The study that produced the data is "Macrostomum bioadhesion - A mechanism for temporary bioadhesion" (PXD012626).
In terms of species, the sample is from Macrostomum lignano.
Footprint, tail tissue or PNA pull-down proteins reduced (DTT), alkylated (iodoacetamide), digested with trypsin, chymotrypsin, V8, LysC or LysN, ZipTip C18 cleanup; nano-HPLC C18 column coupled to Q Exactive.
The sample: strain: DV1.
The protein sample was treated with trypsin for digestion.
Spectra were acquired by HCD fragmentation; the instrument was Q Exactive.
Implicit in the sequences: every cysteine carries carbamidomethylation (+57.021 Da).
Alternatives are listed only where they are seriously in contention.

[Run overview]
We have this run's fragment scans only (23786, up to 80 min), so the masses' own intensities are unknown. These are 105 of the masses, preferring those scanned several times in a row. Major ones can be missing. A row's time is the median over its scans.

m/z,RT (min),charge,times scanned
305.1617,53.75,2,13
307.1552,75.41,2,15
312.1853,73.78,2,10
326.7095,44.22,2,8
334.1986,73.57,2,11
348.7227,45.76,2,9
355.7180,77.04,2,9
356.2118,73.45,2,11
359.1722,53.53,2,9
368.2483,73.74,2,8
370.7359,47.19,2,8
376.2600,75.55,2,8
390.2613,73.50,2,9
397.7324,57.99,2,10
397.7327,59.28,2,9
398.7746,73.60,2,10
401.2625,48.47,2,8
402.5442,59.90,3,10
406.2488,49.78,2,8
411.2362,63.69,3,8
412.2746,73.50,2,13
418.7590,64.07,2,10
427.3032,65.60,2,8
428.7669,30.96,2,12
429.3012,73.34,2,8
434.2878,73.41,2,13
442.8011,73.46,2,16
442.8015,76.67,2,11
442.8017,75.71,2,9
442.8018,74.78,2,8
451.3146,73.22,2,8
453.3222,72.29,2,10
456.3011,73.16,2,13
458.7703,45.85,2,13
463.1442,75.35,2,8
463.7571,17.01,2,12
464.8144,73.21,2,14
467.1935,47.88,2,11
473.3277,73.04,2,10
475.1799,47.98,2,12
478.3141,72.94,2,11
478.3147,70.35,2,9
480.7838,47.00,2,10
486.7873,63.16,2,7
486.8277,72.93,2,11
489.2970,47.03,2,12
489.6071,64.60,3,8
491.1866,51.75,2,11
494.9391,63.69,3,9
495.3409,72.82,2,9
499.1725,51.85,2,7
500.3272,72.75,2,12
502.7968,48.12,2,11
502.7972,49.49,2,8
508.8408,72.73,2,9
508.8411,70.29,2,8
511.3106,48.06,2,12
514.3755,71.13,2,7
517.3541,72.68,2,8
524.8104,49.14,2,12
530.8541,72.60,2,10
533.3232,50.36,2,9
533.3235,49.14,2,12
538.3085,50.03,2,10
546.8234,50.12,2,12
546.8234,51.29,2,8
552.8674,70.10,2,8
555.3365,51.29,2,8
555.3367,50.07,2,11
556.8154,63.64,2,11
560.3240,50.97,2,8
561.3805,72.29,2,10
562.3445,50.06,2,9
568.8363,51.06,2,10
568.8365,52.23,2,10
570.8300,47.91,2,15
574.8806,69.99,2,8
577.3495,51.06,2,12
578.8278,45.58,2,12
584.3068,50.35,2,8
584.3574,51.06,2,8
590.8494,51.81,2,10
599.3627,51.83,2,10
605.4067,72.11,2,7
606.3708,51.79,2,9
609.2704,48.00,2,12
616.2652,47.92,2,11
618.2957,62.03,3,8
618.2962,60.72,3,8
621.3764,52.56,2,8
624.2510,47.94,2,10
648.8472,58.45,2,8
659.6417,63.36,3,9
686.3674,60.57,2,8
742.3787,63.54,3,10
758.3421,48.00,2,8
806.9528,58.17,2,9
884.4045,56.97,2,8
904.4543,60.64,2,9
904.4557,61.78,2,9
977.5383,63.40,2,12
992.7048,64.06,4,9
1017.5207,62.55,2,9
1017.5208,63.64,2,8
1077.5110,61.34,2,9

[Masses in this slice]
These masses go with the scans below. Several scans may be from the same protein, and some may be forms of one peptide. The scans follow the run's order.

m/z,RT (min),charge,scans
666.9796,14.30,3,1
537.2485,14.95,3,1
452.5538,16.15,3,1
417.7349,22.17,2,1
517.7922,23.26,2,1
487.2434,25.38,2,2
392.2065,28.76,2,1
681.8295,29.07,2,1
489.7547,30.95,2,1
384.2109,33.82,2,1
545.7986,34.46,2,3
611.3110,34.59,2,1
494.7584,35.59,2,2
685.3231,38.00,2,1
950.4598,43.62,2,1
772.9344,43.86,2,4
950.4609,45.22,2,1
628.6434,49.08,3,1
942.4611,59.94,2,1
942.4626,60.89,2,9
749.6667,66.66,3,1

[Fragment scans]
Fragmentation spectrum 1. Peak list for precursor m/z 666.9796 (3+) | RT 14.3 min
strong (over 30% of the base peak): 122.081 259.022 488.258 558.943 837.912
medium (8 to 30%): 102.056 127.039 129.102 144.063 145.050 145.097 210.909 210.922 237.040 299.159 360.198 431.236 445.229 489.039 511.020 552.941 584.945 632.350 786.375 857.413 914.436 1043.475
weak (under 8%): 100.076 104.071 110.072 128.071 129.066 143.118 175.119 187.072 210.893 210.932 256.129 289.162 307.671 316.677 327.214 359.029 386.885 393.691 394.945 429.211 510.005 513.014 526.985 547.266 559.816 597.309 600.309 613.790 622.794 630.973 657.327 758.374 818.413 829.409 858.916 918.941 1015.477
Peak assignments: no ion series assigned
Top hit: not identified

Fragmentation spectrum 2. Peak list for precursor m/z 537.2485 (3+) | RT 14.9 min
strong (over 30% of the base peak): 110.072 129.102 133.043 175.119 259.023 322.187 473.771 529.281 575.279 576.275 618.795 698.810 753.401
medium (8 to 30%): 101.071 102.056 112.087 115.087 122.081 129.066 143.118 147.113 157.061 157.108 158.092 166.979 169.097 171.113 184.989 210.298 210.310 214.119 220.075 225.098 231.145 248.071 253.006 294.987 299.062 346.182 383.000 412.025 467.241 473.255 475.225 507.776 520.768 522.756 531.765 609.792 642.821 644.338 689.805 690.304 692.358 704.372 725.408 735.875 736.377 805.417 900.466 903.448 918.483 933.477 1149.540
Peak assignments:
ion	m/z
y1 +R	175.119
y3 +GN	346.182
y4 +E	475.225
y5 +T	576.275
y6 +K	704.372
y7 +T	805.417
y9 +GA	933.477
y9²⁺	467.241
y10²⁺ +E	531.765
y11²⁺ +S	575.279
y12²⁺ +S	618.795
y13²⁺ +C	698.810
b3 +GGV	214.119
y1-H2O	157.108
y1-NH3	158.092
y10-H2O²⁺	522.756
y12-H2O²⁺	609.792
y13-H2O²⁺	689.805
y13-NH3²⁺	690.304
imm(E)	102.056
imm(R-NH3)	112.087
imm(C(cam))	133.043
Top hit: GGVCSSEGATKTEGNR [99%]
From: Uncharacterized protein (BOX15_Mlig010735g2, A0A267H4Y3)

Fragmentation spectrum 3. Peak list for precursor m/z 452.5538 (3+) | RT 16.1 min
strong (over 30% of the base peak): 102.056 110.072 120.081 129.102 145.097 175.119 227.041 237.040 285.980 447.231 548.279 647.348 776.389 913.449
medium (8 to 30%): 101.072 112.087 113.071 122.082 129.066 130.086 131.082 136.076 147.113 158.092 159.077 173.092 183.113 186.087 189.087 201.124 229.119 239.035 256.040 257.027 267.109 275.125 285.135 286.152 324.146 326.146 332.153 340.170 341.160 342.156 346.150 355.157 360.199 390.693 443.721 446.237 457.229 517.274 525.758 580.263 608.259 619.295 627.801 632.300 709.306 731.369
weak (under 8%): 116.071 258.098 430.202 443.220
Peak assignments:
ion	m/z
y1 +R	175.119
y3 +GQ	360.199
y4 +S	447.231
y5 +T	548.279
y6 +V	647.348
y7 +E	776.389
y8 +H	913.449
y8²⁺	457.229
y9²⁺ +H	525.758
y11²⁺ +GF	627.801
b2 +TG	159.077
b5 +FHH	580.263
b6 +E	709.306
b6²⁺	355.157
y1-NH3	158.092
y2-NH3	286.152
y4-NH3	430.202
y11-NH3²⁺	619.295
b6-H2O²⁺	346.150
a2	131.082
internal VT-H2O	183.113
internal GQ	186.087
internal TS	189.087
internal VT	201.124
internal EV	229.119
internal HE	267.109
internal HH	275.125
internal FH	285.135
internal GFH	342.156
imm(Q)	101.072
imm(E)	102.056
imm(H)	110.072
imm(R-NH3)	112.087
imm(F)	120.081
Top hit: TGFHHEVTSGQR [99%]
From: RRM domain-containing protein (BOX15_Mlig021199g1, A0A267FLS7)
Probably mixed in: TAVDASPSR, 2+, precursor 452.23. Ions: b2 173.092, y4 446.237, y5 517.274, y6 632.300, y7 731.369

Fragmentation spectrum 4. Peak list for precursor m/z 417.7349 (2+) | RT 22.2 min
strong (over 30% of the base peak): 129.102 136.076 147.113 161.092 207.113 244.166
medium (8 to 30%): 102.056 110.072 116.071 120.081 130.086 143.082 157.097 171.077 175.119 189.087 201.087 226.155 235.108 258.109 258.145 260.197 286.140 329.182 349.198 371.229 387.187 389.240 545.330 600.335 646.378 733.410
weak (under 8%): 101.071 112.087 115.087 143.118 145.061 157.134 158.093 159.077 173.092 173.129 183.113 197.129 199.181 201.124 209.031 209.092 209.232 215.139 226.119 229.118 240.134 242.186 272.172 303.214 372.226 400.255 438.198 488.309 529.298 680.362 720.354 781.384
Peak assignments:
ion	m/z
y1 +K	147.113
y2 +L	260.197
y3 +E	389.240
y4 +V	488.309
y5 +G	545.330
y6 +T	646.378
y7 +S	733.410
b2 +TS	189.087
y1-H2O	129.102
y1-NH3	130.086
y2-H2O	242.186
y3-H2O	371.229
b2-H2O	171.077
a2	161.092
internal TGV-H2O	240.134
internal TGV	258.145
internal GVE	286.140
internal TGVE	387.187
imm(E)	102.056
Top hit: TSTGVELK [90%]
From: Uncharacterized protein (BOX15_Mlig009193g1, A0A267G065)

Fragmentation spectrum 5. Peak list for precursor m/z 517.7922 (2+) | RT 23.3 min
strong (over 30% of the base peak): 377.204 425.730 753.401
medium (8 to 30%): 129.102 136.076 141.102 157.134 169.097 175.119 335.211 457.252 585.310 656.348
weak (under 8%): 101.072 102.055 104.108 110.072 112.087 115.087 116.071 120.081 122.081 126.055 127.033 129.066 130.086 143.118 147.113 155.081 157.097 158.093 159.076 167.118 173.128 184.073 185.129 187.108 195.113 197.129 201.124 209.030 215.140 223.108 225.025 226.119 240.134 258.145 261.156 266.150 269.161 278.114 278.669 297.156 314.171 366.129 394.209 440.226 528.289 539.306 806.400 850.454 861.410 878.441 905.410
Peak assignments:
ion	m/z
y1 +R	175.119
y4 +PGQ	457.252
y5 +A	528.289
y6 +G	585.310
y7 +A	656.348
y8 +P	753.401
y8²⁺	377.204
y9 +P	850.454
y9²⁺	425.730
b2 +IA	185.129
y1-NH3	158.093
y4-NH3	440.226
b2-H2O	167.118
a2	157.134
internal AG	129.066
internal AP-CO	141.102
internal PG	155.081
internal AP	169.097
internal PP	195.113
internal PAG	226.119
internal APP	266.150
internal PAGA	297.156
internal PPAGA	394.209
imm(Q)	101.072
imm(R-NH3)	112.087
Top hit: IAPPAGAPGQR [99%]
From: Protein kinase domain-containing protein (A0A1I8I7Q1)

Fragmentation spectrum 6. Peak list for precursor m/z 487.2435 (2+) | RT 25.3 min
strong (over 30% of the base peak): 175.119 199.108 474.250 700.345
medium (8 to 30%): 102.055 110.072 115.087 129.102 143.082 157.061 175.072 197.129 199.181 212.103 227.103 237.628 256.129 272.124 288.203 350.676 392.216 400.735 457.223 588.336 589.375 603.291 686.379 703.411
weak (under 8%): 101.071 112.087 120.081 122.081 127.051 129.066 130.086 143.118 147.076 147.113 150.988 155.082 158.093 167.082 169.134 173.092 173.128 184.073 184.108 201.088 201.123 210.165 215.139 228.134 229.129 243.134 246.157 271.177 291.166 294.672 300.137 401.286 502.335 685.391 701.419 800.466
Peak assignments:
ion	m/z
y1 +R	175.119
y2 +A	246.157
y4 +PM	474.250
y4²⁺	237.628
y5 +E	603.291
y6 +P	700.345
y6²⁺	350.676
b2 +SS	175.072
y1-NH3	158.093
y2-NH3	229.129
y4-NH3	457.223
b2-H2O	157.061
b3-H2O	256.129
a2	147.076
internal VP-CO	169.134
internal VP	197.129
internal PE-CO	199.108
internal PE	227.103
internal PMA	300.137
imm(E)	102.055
imm(R-NH3)	112.087
Top hit: SSVPEPMAR [99%]
From: Translocon-associated protein subunit delta (A0A1I8I7N6)
Probably mixed in: GDPNSTIIR, 2+, precursor 486.76. Ions: y2 288.203, y3 401.286, y4 502.335, y6 703.411, y7 800.466

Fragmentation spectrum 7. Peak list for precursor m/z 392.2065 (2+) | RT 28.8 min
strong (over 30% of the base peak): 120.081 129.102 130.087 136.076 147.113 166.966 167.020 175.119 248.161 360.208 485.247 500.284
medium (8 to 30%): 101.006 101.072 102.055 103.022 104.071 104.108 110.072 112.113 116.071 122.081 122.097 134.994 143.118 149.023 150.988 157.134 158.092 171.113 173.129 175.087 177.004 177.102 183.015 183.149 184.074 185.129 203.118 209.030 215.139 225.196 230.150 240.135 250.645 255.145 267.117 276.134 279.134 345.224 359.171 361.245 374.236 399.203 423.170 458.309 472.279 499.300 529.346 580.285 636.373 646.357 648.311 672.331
Peak assignments:
ion	m/z
y1 +K	147.113
y2 +T	248.161
y3 +I	361.245
y6 +FGA	636.373
b4	423.170
y1-H2O	129.102
y1-NH3	130.087
y2-H2O	230.150
y5-NH3	472.279
b4-CH4SO	359.171
a2	267.117
prec-CH4SO²⁺	360.208
imm(F)	120.081
Top hit: M[Oxidation]FGAITK [70%]
From: Uncharacterized protein (BOX15_Mlig027077g1, A0A267EAK9), if the peptide is right

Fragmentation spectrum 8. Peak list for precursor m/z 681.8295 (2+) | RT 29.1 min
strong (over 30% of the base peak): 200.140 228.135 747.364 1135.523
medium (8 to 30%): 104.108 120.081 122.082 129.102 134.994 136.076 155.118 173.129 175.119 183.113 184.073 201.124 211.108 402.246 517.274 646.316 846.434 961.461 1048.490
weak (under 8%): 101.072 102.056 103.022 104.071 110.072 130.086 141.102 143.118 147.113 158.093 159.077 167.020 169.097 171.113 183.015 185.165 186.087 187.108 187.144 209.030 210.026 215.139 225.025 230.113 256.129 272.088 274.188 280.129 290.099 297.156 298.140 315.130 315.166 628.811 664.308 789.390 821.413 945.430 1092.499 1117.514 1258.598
Peak assignments:
ion	m/z
y1 +R	175.119
y2 +V	274.188
y3 +Q	402.246
y4 +D	517.274
y5 +E	646.316
y6 +T	747.364
y7 +V	846.434
y8 +D	961.461
y9 +S	1048.490
y10 +S	1135.523
b2 +NL	228.135
b3 +S	315.166
y1-NH3	158.093
y10-H2O	1117.514
b2-NH3	211.108
b3-H2O	297.156
b3-NH3	298.140
a2	200.140
internal LS-CO	173.129
internal LS-H2O	183.113
internal LS	201.124
internal SSD-H2O	272.088
internal SSD	290.099
imm(Q)	101.072
imm(E)	102.056
Top hit: NLSSDVTEDQVR [99%]
From: RRM domain-containing protein (BOX15_Mlig021199g1, A0A267FLS7)

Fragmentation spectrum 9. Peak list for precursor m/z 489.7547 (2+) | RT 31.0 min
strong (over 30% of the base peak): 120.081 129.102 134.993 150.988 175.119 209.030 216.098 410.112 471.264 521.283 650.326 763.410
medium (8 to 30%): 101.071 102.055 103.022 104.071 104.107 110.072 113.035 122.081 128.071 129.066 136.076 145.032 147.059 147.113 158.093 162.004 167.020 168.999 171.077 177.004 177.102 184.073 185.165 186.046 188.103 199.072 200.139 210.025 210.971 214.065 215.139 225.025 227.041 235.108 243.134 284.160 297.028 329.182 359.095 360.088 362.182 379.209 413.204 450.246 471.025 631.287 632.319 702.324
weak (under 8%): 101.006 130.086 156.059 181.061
Peak assignments:
ion	m/z
y1 +R	175.119
y3 +GF	379.209
y4 +A	450.246
y5 +A	521.283
y6 +E	650.326
y7 +L	763.410
b2 +TN	216.098
b3 +L	329.182
y1-NH3	158.093
y3-NH3	362.182
y6-H2O	632.319
b2-NH3	199.072
a2	188.103
imm(E)	102.055
imm(F)	120.081
Top hit: TNLEAAGFR [99%]
From: RRM domain-containing protein (BOX15_Mlig007523g1, A0A267FHC0)

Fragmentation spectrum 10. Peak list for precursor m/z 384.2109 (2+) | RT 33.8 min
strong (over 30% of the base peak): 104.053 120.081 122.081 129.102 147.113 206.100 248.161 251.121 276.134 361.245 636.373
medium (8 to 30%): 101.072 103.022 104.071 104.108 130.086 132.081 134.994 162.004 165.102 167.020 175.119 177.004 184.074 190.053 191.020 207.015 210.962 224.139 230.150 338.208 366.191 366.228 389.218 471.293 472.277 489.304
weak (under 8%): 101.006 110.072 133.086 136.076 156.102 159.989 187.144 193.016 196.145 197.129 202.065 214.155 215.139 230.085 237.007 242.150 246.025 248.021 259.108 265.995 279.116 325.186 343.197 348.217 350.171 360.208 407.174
Peak assignments:
ion	m/z
y1 +K	147.113
y2 +T	248.161
y3 +I	361.245
y5 +GA	489.304
y6 +F	636.373
b2 +MF	279.116
b4 +GA	407.174
y1-H2O	129.102
y1-NH3	130.086
y2-H2O	230.150
y5-H2O	471.293
y5-NH3	472.277
a2	251.121
internal IT-CO	187.144
internal IT-H2O	197.129
internal IT	215.139
internal GAI	242.150
internal FGA	276.134
internal GAIT	343.197
internal FGAI	389.218
imm(M)	104.053
imm(F)	120.081
Top hit: MFGAITK [85%]
From: Uncharacterized protein (BOX15_Mlig027077g1, A0A267EAK9)

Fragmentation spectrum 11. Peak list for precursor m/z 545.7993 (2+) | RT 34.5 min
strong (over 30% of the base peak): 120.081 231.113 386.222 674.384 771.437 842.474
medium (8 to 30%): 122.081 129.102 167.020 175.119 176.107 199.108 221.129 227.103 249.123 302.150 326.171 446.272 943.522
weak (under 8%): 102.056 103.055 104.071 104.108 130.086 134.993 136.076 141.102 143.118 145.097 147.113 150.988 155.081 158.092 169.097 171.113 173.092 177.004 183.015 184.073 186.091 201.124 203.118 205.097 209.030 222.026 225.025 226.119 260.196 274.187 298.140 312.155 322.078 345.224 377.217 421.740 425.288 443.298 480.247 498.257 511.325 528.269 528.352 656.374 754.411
Peak assignments:
ion	m/z
y1 +R	175.119
y2 +V	274.187
y3 +A	345.224
y4 +T	446.272
y6 +EV	674.384
y7 +P	771.437
y7²⁺	386.222
y8 +A	842.474
y8²⁺	421.740
y9 +T	943.522
b2 +FT	249.123
y1-NH3	158.092
y6-H2O	656.374
y7-NH3	754.411
y7-H2O²⁺	377.217
b2-H2O	231.113
b3-H2O	302.150
a2	221.129
internal AP-CO	141.102
internal AV-CO	143.118
internal TA-CO	145.097
internal TA-H2O	155.081
internal AP	169.097
internal AV	171.113
internal TA	173.092
internal PE-CO	199.108
internal VT	201.124
internal PE	227.103
internal APE	298.140
internal PEV	326.171
internal PEVTA	498.257
imm(E)	102.056
imm(F)	120.081
Top hit: FTAPEVTAVR [99%]
From: SCO-spondin (BOX15_Mlig000138g1, A0A267FNX5)

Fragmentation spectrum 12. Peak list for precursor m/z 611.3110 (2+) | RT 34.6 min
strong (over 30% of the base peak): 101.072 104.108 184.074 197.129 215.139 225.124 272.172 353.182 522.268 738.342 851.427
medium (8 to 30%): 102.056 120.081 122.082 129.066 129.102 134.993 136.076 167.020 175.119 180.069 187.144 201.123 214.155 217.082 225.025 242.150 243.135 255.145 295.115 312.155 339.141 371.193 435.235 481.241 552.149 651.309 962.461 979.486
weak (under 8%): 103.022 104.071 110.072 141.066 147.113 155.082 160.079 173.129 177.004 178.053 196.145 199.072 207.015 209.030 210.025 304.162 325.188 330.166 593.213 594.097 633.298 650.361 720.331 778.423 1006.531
Peak assignments:
ion	m/z
y1 +R	175.119
y2 +P	272.172
y3 +Y	435.235
y4 +S	522.268
y5 +E	651.309
y6 +S	738.342
y7 +L	851.427
y8 +Q	979.486
b2 +EL	243.135
b3 +Q	371.193
y2-NH3	255.145
y5-H2O	633.298
y6-H2O	720.331
y8-NH3	962.461
y8-H2O²⁺	481.241
b2-H2O	225.124
b3-H2O	353.182
a1	102.056
a2	215.139
internal LS-CO	173.129
internal SE-H2O	199.072
internal LS	201.123
internal LQ-CO	214.155
internal SE	217.082
internal LQ	242.150
internal LSE-H2O	312.155
internal LSE	330.166
imm(Q)	101.072
imm(Y)	136.076
Top hit: ELQLSESYPR [99%]
From: SCO-spondin (BOX15_Mlig000138g1, A0A267FNX5)

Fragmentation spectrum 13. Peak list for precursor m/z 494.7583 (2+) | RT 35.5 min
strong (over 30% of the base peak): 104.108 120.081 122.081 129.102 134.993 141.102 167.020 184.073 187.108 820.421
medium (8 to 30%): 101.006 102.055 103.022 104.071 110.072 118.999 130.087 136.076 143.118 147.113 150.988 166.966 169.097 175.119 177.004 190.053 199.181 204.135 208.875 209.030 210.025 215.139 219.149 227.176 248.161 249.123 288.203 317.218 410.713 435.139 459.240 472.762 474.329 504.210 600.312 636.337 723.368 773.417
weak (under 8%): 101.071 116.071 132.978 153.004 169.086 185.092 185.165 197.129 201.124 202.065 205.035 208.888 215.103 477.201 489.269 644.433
Peak assignments:
ion	m/z
y1 +K	147.113
y2 +G	204.135
y3 +L	317.218
y5 +GD	489.269
y6 +F	636.337
y7 +S	723.368
y8 +P	820.421
y8²⁺	410.713
y9²⁺ +P	459.240
b2 +AP	169.097
y1-H2O	129.102
y1-NH3	130.087
y2-NH3	187.108
a2	141.102
internal PSFGD	504.210
imm(F)	120.081
Top hit: APPSFGDLGK [99%]
From: Uncharacterized protein (BOX15_Mlig009193g1, A0A267G065)

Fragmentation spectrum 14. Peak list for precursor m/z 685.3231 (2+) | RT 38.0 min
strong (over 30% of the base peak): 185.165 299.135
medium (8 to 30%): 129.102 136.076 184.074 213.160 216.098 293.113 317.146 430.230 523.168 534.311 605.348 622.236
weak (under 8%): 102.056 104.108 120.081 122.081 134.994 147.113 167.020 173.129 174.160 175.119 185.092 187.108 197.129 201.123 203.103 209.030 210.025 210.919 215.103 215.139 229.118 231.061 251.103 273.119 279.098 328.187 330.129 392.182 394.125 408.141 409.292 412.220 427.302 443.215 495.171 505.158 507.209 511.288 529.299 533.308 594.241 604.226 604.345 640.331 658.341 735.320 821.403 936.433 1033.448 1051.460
Peak assignments: no ion series assigned
Top hit: no reliable match

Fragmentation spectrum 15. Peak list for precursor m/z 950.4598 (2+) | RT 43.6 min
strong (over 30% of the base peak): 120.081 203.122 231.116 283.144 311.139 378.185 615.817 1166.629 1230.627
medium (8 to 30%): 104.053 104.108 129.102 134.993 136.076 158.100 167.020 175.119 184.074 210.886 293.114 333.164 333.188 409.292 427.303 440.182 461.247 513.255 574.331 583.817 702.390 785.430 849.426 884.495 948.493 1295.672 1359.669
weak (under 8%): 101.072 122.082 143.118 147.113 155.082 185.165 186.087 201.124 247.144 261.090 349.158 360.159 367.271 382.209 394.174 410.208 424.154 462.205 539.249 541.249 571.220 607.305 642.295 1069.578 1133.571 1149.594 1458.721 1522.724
Peak assignments:
ion	m/z
y1 +R	175.119
y3 +GT	333.188
y4 +Q	461.247
y5 +L	574.331
y6 +Q	702.390
y7 +M[Oxidation]	849.426
y8 +V	948.493
y10 +GQ	1133.571
y11 +P	1230.627
y11²⁺	615.817
y12 +E	1359.669
y13 +Y	1522.724
b2 +MV	231.116
b3 +F	378.185
b4 +Y	541.249
y7-CH4SO	785.430
y8-CH4SO	884.495
y10-CH4SO	1069.578
y11-CH4SO	1166.629
y11-CH4SO²⁺	583.817
y11-NH3²⁺	607.305
y12-CH4SO	1295.672
a2	203.122
a4	513.255
internal PG	155.082
internal GQ	186.087
internal VF	247.144
internal FY-CO	283.144
internal YE	293.114
internal FY	311.139
internal PGQV	382.209
internal VFY	410.208
internal FYE	440.182
internal VFYE	539.249
imm(Q)	101.072
imm(M)	104.053
imm(F)	120.081
imm(Y)	136.076
Top hit: MVFYEPGQVM[Oxidation]QLQGTR [99%]
From: Uncharacterized protein (BOX15_Mlig010735g2, A0A267H4Y3)

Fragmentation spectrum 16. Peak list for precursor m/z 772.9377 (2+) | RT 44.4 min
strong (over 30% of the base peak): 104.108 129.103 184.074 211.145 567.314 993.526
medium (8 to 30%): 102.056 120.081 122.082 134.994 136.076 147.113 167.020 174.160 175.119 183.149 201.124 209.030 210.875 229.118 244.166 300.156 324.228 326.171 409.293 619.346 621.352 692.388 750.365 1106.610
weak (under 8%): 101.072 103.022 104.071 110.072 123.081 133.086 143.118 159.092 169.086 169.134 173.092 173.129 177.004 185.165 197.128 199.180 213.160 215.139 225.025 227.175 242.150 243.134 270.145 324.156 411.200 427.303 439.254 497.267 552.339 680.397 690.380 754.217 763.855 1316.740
Peak assignments: no ion series assigned
Top hit: no reliable match

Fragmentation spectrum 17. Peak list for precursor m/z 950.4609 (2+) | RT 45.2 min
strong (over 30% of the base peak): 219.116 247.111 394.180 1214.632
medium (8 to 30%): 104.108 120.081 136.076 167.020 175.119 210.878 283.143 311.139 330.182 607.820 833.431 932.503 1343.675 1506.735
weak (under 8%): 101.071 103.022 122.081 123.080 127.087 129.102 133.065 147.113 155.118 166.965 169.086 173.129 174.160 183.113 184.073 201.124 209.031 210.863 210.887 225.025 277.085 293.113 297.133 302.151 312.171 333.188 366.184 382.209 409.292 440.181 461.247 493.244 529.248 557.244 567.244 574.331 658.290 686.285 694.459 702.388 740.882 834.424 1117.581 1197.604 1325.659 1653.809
Same precursor as scan 15, but 2 min later. A modification may sit on another residue here, which would move the fragments between the two sites. Shared peaks include that scan's y1, y3, y4, y5 and y6.
Peak assignments:
ion	m/z
y1 +R	175.119
y3 +GT	333.188
y4 +Q	461.247
y5 +L	574.331
y6 +Q	702.388
y7 +M	833.431
y8 +V	932.503
y10 +GQ	1117.581
y11 +P	1214.632
y11²⁺	607.820
y12 +E	1343.675
y13 +Y	1506.735
y14 +F	1653.809
b2 +M[Oxidation]V	247.111
b3 +F	394.180
b4 +Y	557.244
b5 +E	686.285
y11-NH3	1197.604
y12-H2O	1325.659
b2-CH4SO	183.113
b3-CH4SO	330.182
b4-CH4SO	493.244
a2	219.116
a3	366.184
a4	529.248
a5	658.290
internal PGQ	283.143
internal YE	293.113
internal FY	311.139
internal PGQV	382.209
internal FYE	440.181
imm(Q)	101.071
imm(F)	120.081
imm(Y)	136.076
Top hit: M[Oxidation]VFYEPGQVMQLQGTR [99%]
From: Uncharacterized protein (BOX15_Mlig010735g2, A0A267H4Y3)

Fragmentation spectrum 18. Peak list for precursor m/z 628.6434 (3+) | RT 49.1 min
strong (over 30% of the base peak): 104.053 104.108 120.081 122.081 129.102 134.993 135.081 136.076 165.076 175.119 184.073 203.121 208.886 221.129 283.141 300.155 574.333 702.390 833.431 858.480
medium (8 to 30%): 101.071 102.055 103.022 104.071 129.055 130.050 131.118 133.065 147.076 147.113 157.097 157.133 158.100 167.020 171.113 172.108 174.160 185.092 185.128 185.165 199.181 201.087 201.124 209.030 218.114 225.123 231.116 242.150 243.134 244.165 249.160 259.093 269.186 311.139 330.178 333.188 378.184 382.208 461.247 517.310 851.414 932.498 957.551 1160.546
Against scan 15, the neutral mass is about 16.00 Da lighter. Shared peaks include scan 15's b2, b3, y1, y3, y4, y5 and y6. Moved by the same mass: that scan's y7 to 833.431, y8 to 932.498.
Peak assignments:
ion	m/z
y1 +R	175.119
y3 +GT	333.188
y4 +Q	461.247
y5 +L	574.333
y6 +Q	702.390
y7 +M	833.431
y8 +V	932.498
b2 +MV	231.116
b3 +F	378.184
a2	203.121
internal PGQ	283.141
internal PGQV	382.208
imm(Q)	101.071
imm(E)	102.055
imm(M)	104.053
imm(F)	120.081
imm(Y)	136.076
Top hit: MVFYEPGQVMQLQGTR [99%]
From: Uncharacterized protein (BOX15_Mlig010735g2, A0A267H4Y3)

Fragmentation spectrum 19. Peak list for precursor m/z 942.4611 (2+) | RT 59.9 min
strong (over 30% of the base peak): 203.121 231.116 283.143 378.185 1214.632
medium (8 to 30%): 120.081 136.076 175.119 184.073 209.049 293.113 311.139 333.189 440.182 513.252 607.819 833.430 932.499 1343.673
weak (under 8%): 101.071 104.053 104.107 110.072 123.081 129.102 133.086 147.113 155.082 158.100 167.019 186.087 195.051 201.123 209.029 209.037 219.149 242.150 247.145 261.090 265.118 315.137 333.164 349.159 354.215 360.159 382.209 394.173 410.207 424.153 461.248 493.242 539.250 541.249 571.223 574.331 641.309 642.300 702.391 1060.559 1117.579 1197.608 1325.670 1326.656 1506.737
The same neutral mass as scan 18, in a different charge state, but 11 min later. Recurring here: scan 18's b3, y1, y3, y4, y5, y6, y7 and y8.
Peak assignments:
ion	m/z
y1 +R	175.119
y3 +GT	333.189
y4 +Q	461.248
y5 +L	574.331
y6 +Q	702.391
y7 +M	833.430
y8 +V	932.499
y9 +Q	1060.559
y10 +G	1117.579
y11 +P	1214.632
y11²⁺	607.819
y12 +E	1343.673
y13 +Y	1506.737
b2 +MV	231.116
b3 +F	378.185
b4 +Y	541.249
y11-NH3	1197.608
y12-H2O	1325.670
y12-NH3	1326.656
a2	203.121
a4	513.252
internal PG	155.082
internal GQ	186.087
internal VF-CO	219.149
internal QL	242.150
internal VF	247.145
internal YE-CO	265.118
internal FY-CO	283.143
internal YE	293.113
internal FY	311.139
internal PGQV	382.209
internal VFY	410.207
internal FYE	440.182
internal VFYE	539.250
internal PGQVMQ	641.309
imm(Q)	101.071
imm(M)	104.053
imm(F)	120.081
imm(Y)	136.076
Top hit: MVFYEPGQVMQLQGTR [99%]
From: Uncharacterized protein (BOX15_Mlig010735g2, A0A267H4Y3)

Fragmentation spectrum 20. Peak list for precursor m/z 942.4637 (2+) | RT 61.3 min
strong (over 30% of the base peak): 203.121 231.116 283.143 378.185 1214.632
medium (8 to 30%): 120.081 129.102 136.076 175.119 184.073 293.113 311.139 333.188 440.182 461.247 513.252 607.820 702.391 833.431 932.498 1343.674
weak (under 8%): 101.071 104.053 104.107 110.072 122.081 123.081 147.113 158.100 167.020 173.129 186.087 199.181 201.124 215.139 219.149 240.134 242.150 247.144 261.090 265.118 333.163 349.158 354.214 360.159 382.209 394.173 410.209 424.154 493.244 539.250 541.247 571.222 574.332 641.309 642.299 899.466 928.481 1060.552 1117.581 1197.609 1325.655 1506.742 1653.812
Same neutral mass as scan 18, in a different charge state, but 12 min later. Recurring here: that scan's b3, y1, y3, y4, y5, y6, y7 and y8.
Peak assignments:
ion	m/z
y1 +R	175.119
y3 +GT	333.188
y4 +Q	461.247
y5 +L	574.332
y6 +Q	702.391
y7 +M	833.431
y8 +V	932.498
y9 +Q	1060.552
y10 +G	1117.581
y11 +P	1214.632
y11²⁺	607.820
y12 +E	1343.674
y13 +Y	1506.742
y14 +F	1653.812
b2 +MV	231.116
b3 +F	378.185
b4 +Y	541.247
y11-NH3	1197.609
y12-H2O	1325.655
a2	203.121
a4	513.252
internal GQ	186.087
internal VF-CO	219.149
internal QL	242.150
internal VF	247.144
internal YE-CO	265.118
internal FY-CO	283.143
internal YE	293.113
internal FY	311.139
internal PGQV	382.209
internal VFY	410.209
internal FYE	440.182
internal VFYE	539.250
internal PGQVMQ	641.309
imm(Q)	101.071
imm(M)	104.053
imm(F)	120.081
imm(Y)	136.076
Top hit: MVFYEPGQVMQLQGTR [99%]
From: Uncharacterized protein (BOX15_Mlig010735g2, A0A267H4Y3)

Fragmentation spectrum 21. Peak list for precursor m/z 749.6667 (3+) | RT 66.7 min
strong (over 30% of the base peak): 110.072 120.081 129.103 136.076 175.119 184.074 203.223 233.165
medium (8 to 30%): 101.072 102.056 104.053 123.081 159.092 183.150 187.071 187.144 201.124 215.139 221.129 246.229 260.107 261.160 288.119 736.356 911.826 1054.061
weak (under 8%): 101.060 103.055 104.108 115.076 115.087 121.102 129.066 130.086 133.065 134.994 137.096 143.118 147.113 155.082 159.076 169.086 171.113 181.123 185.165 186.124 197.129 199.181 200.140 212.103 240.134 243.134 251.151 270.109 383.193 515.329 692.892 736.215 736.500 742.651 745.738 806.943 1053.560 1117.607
Peak assignments: no ion series assigned
Top hit: none found

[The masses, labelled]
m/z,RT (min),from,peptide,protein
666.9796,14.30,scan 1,no label,-
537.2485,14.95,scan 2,GGVCSSEGATKTEGNR,Uncharacterized protein (A0A267H4Y3)
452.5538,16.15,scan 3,TGFHHEVTSGQR,RRM domain-containing protein (A0A267FLS7)
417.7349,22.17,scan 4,TSTGVELK,Uncharacterized protein (A0A267G065)
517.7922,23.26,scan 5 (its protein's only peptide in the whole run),IAPPAGAPGQR,Protein kinase domain-containing protein (A0A1I8I7Q1) (rests on one peptide)
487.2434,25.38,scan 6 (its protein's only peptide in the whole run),SSVPEPMAR,Translocon-associated protein subunit delta (A0A1I8I7N6) (rests on one peptide)
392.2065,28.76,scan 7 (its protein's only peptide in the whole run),M[Oxidation]FGAITK (uncertain),"Uncharacterized protein (A0A267EAK9), if the peptide is right (rests on one peptide)"
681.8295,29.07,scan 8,NLSSDVTEDQVR,RRM domain-containing protein (A0A267FLS7)
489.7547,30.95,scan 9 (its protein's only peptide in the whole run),TNLEAAGFR,RRM domain-containing protein (A0A267FHC0) (rests on one peptide)
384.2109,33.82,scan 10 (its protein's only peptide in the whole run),MFGAITK,Uncharacterized protein (A0A267EAK9) (rests on one peptide)
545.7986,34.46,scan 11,FTAPEVTAVR,SCO-spondin (A0A267FNX5)
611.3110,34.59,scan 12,ELQLSESYPR,SCO-spondin (A0A267FNX5)
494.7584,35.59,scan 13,APPSFGDLGK,Uncharacterized protein (A0A267G065)
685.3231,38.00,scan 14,no label,-
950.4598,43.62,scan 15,MVFYEPGQVM[Oxidation]QLQGTR,Uncharacterized protein (A0A267H4Y3)
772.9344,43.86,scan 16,no label,-
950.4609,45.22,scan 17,M[Oxidation]VFYEPGQVMQLQGTR,Uncharacterized protein (A0A267H4Y3)
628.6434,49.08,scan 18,MVFYEPGQVMQLQGTR,Uncharacterized protein (A0A267H4Y3)
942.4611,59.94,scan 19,MVFYEPGQVMQLQGTR,Uncharacterized protein (A0A267H4Y3)
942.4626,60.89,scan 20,MVFYEPGQVMQLQGTR,Uncharacterized protein (A0A267H4Y3)
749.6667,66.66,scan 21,no label,-

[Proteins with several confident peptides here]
- Scans 2, 15, 17, 18, 19 and 20: 2 peptides of Uncharacterized protein (BOX15_Mlig010735g2, A0A267H4Y3). These scans cover residues 68-83 and 119-134 of its 160 residues.
- Scans 3 and 8: 2 peptides of RRM domain-containing protein (BOX15_Mlig021199g1, A0A267FLS7). These scans cover residues 275-286 and 488-499 of its 779 residues.
- Scans 4 and 13: 2 peptides of Uncharacterized protein (BOX15_Mlig009193g1, A0A267G065). These scans cover residues 2-11 and 34-41 of its 282 residues.
- Scans 11 and 12: 2 peptides of SCO-spondin (BOX15_Mlig000138g1, A0A267FNX5). These scans cover residues 3376-3385 and 4161-4170 of its 5093 residues.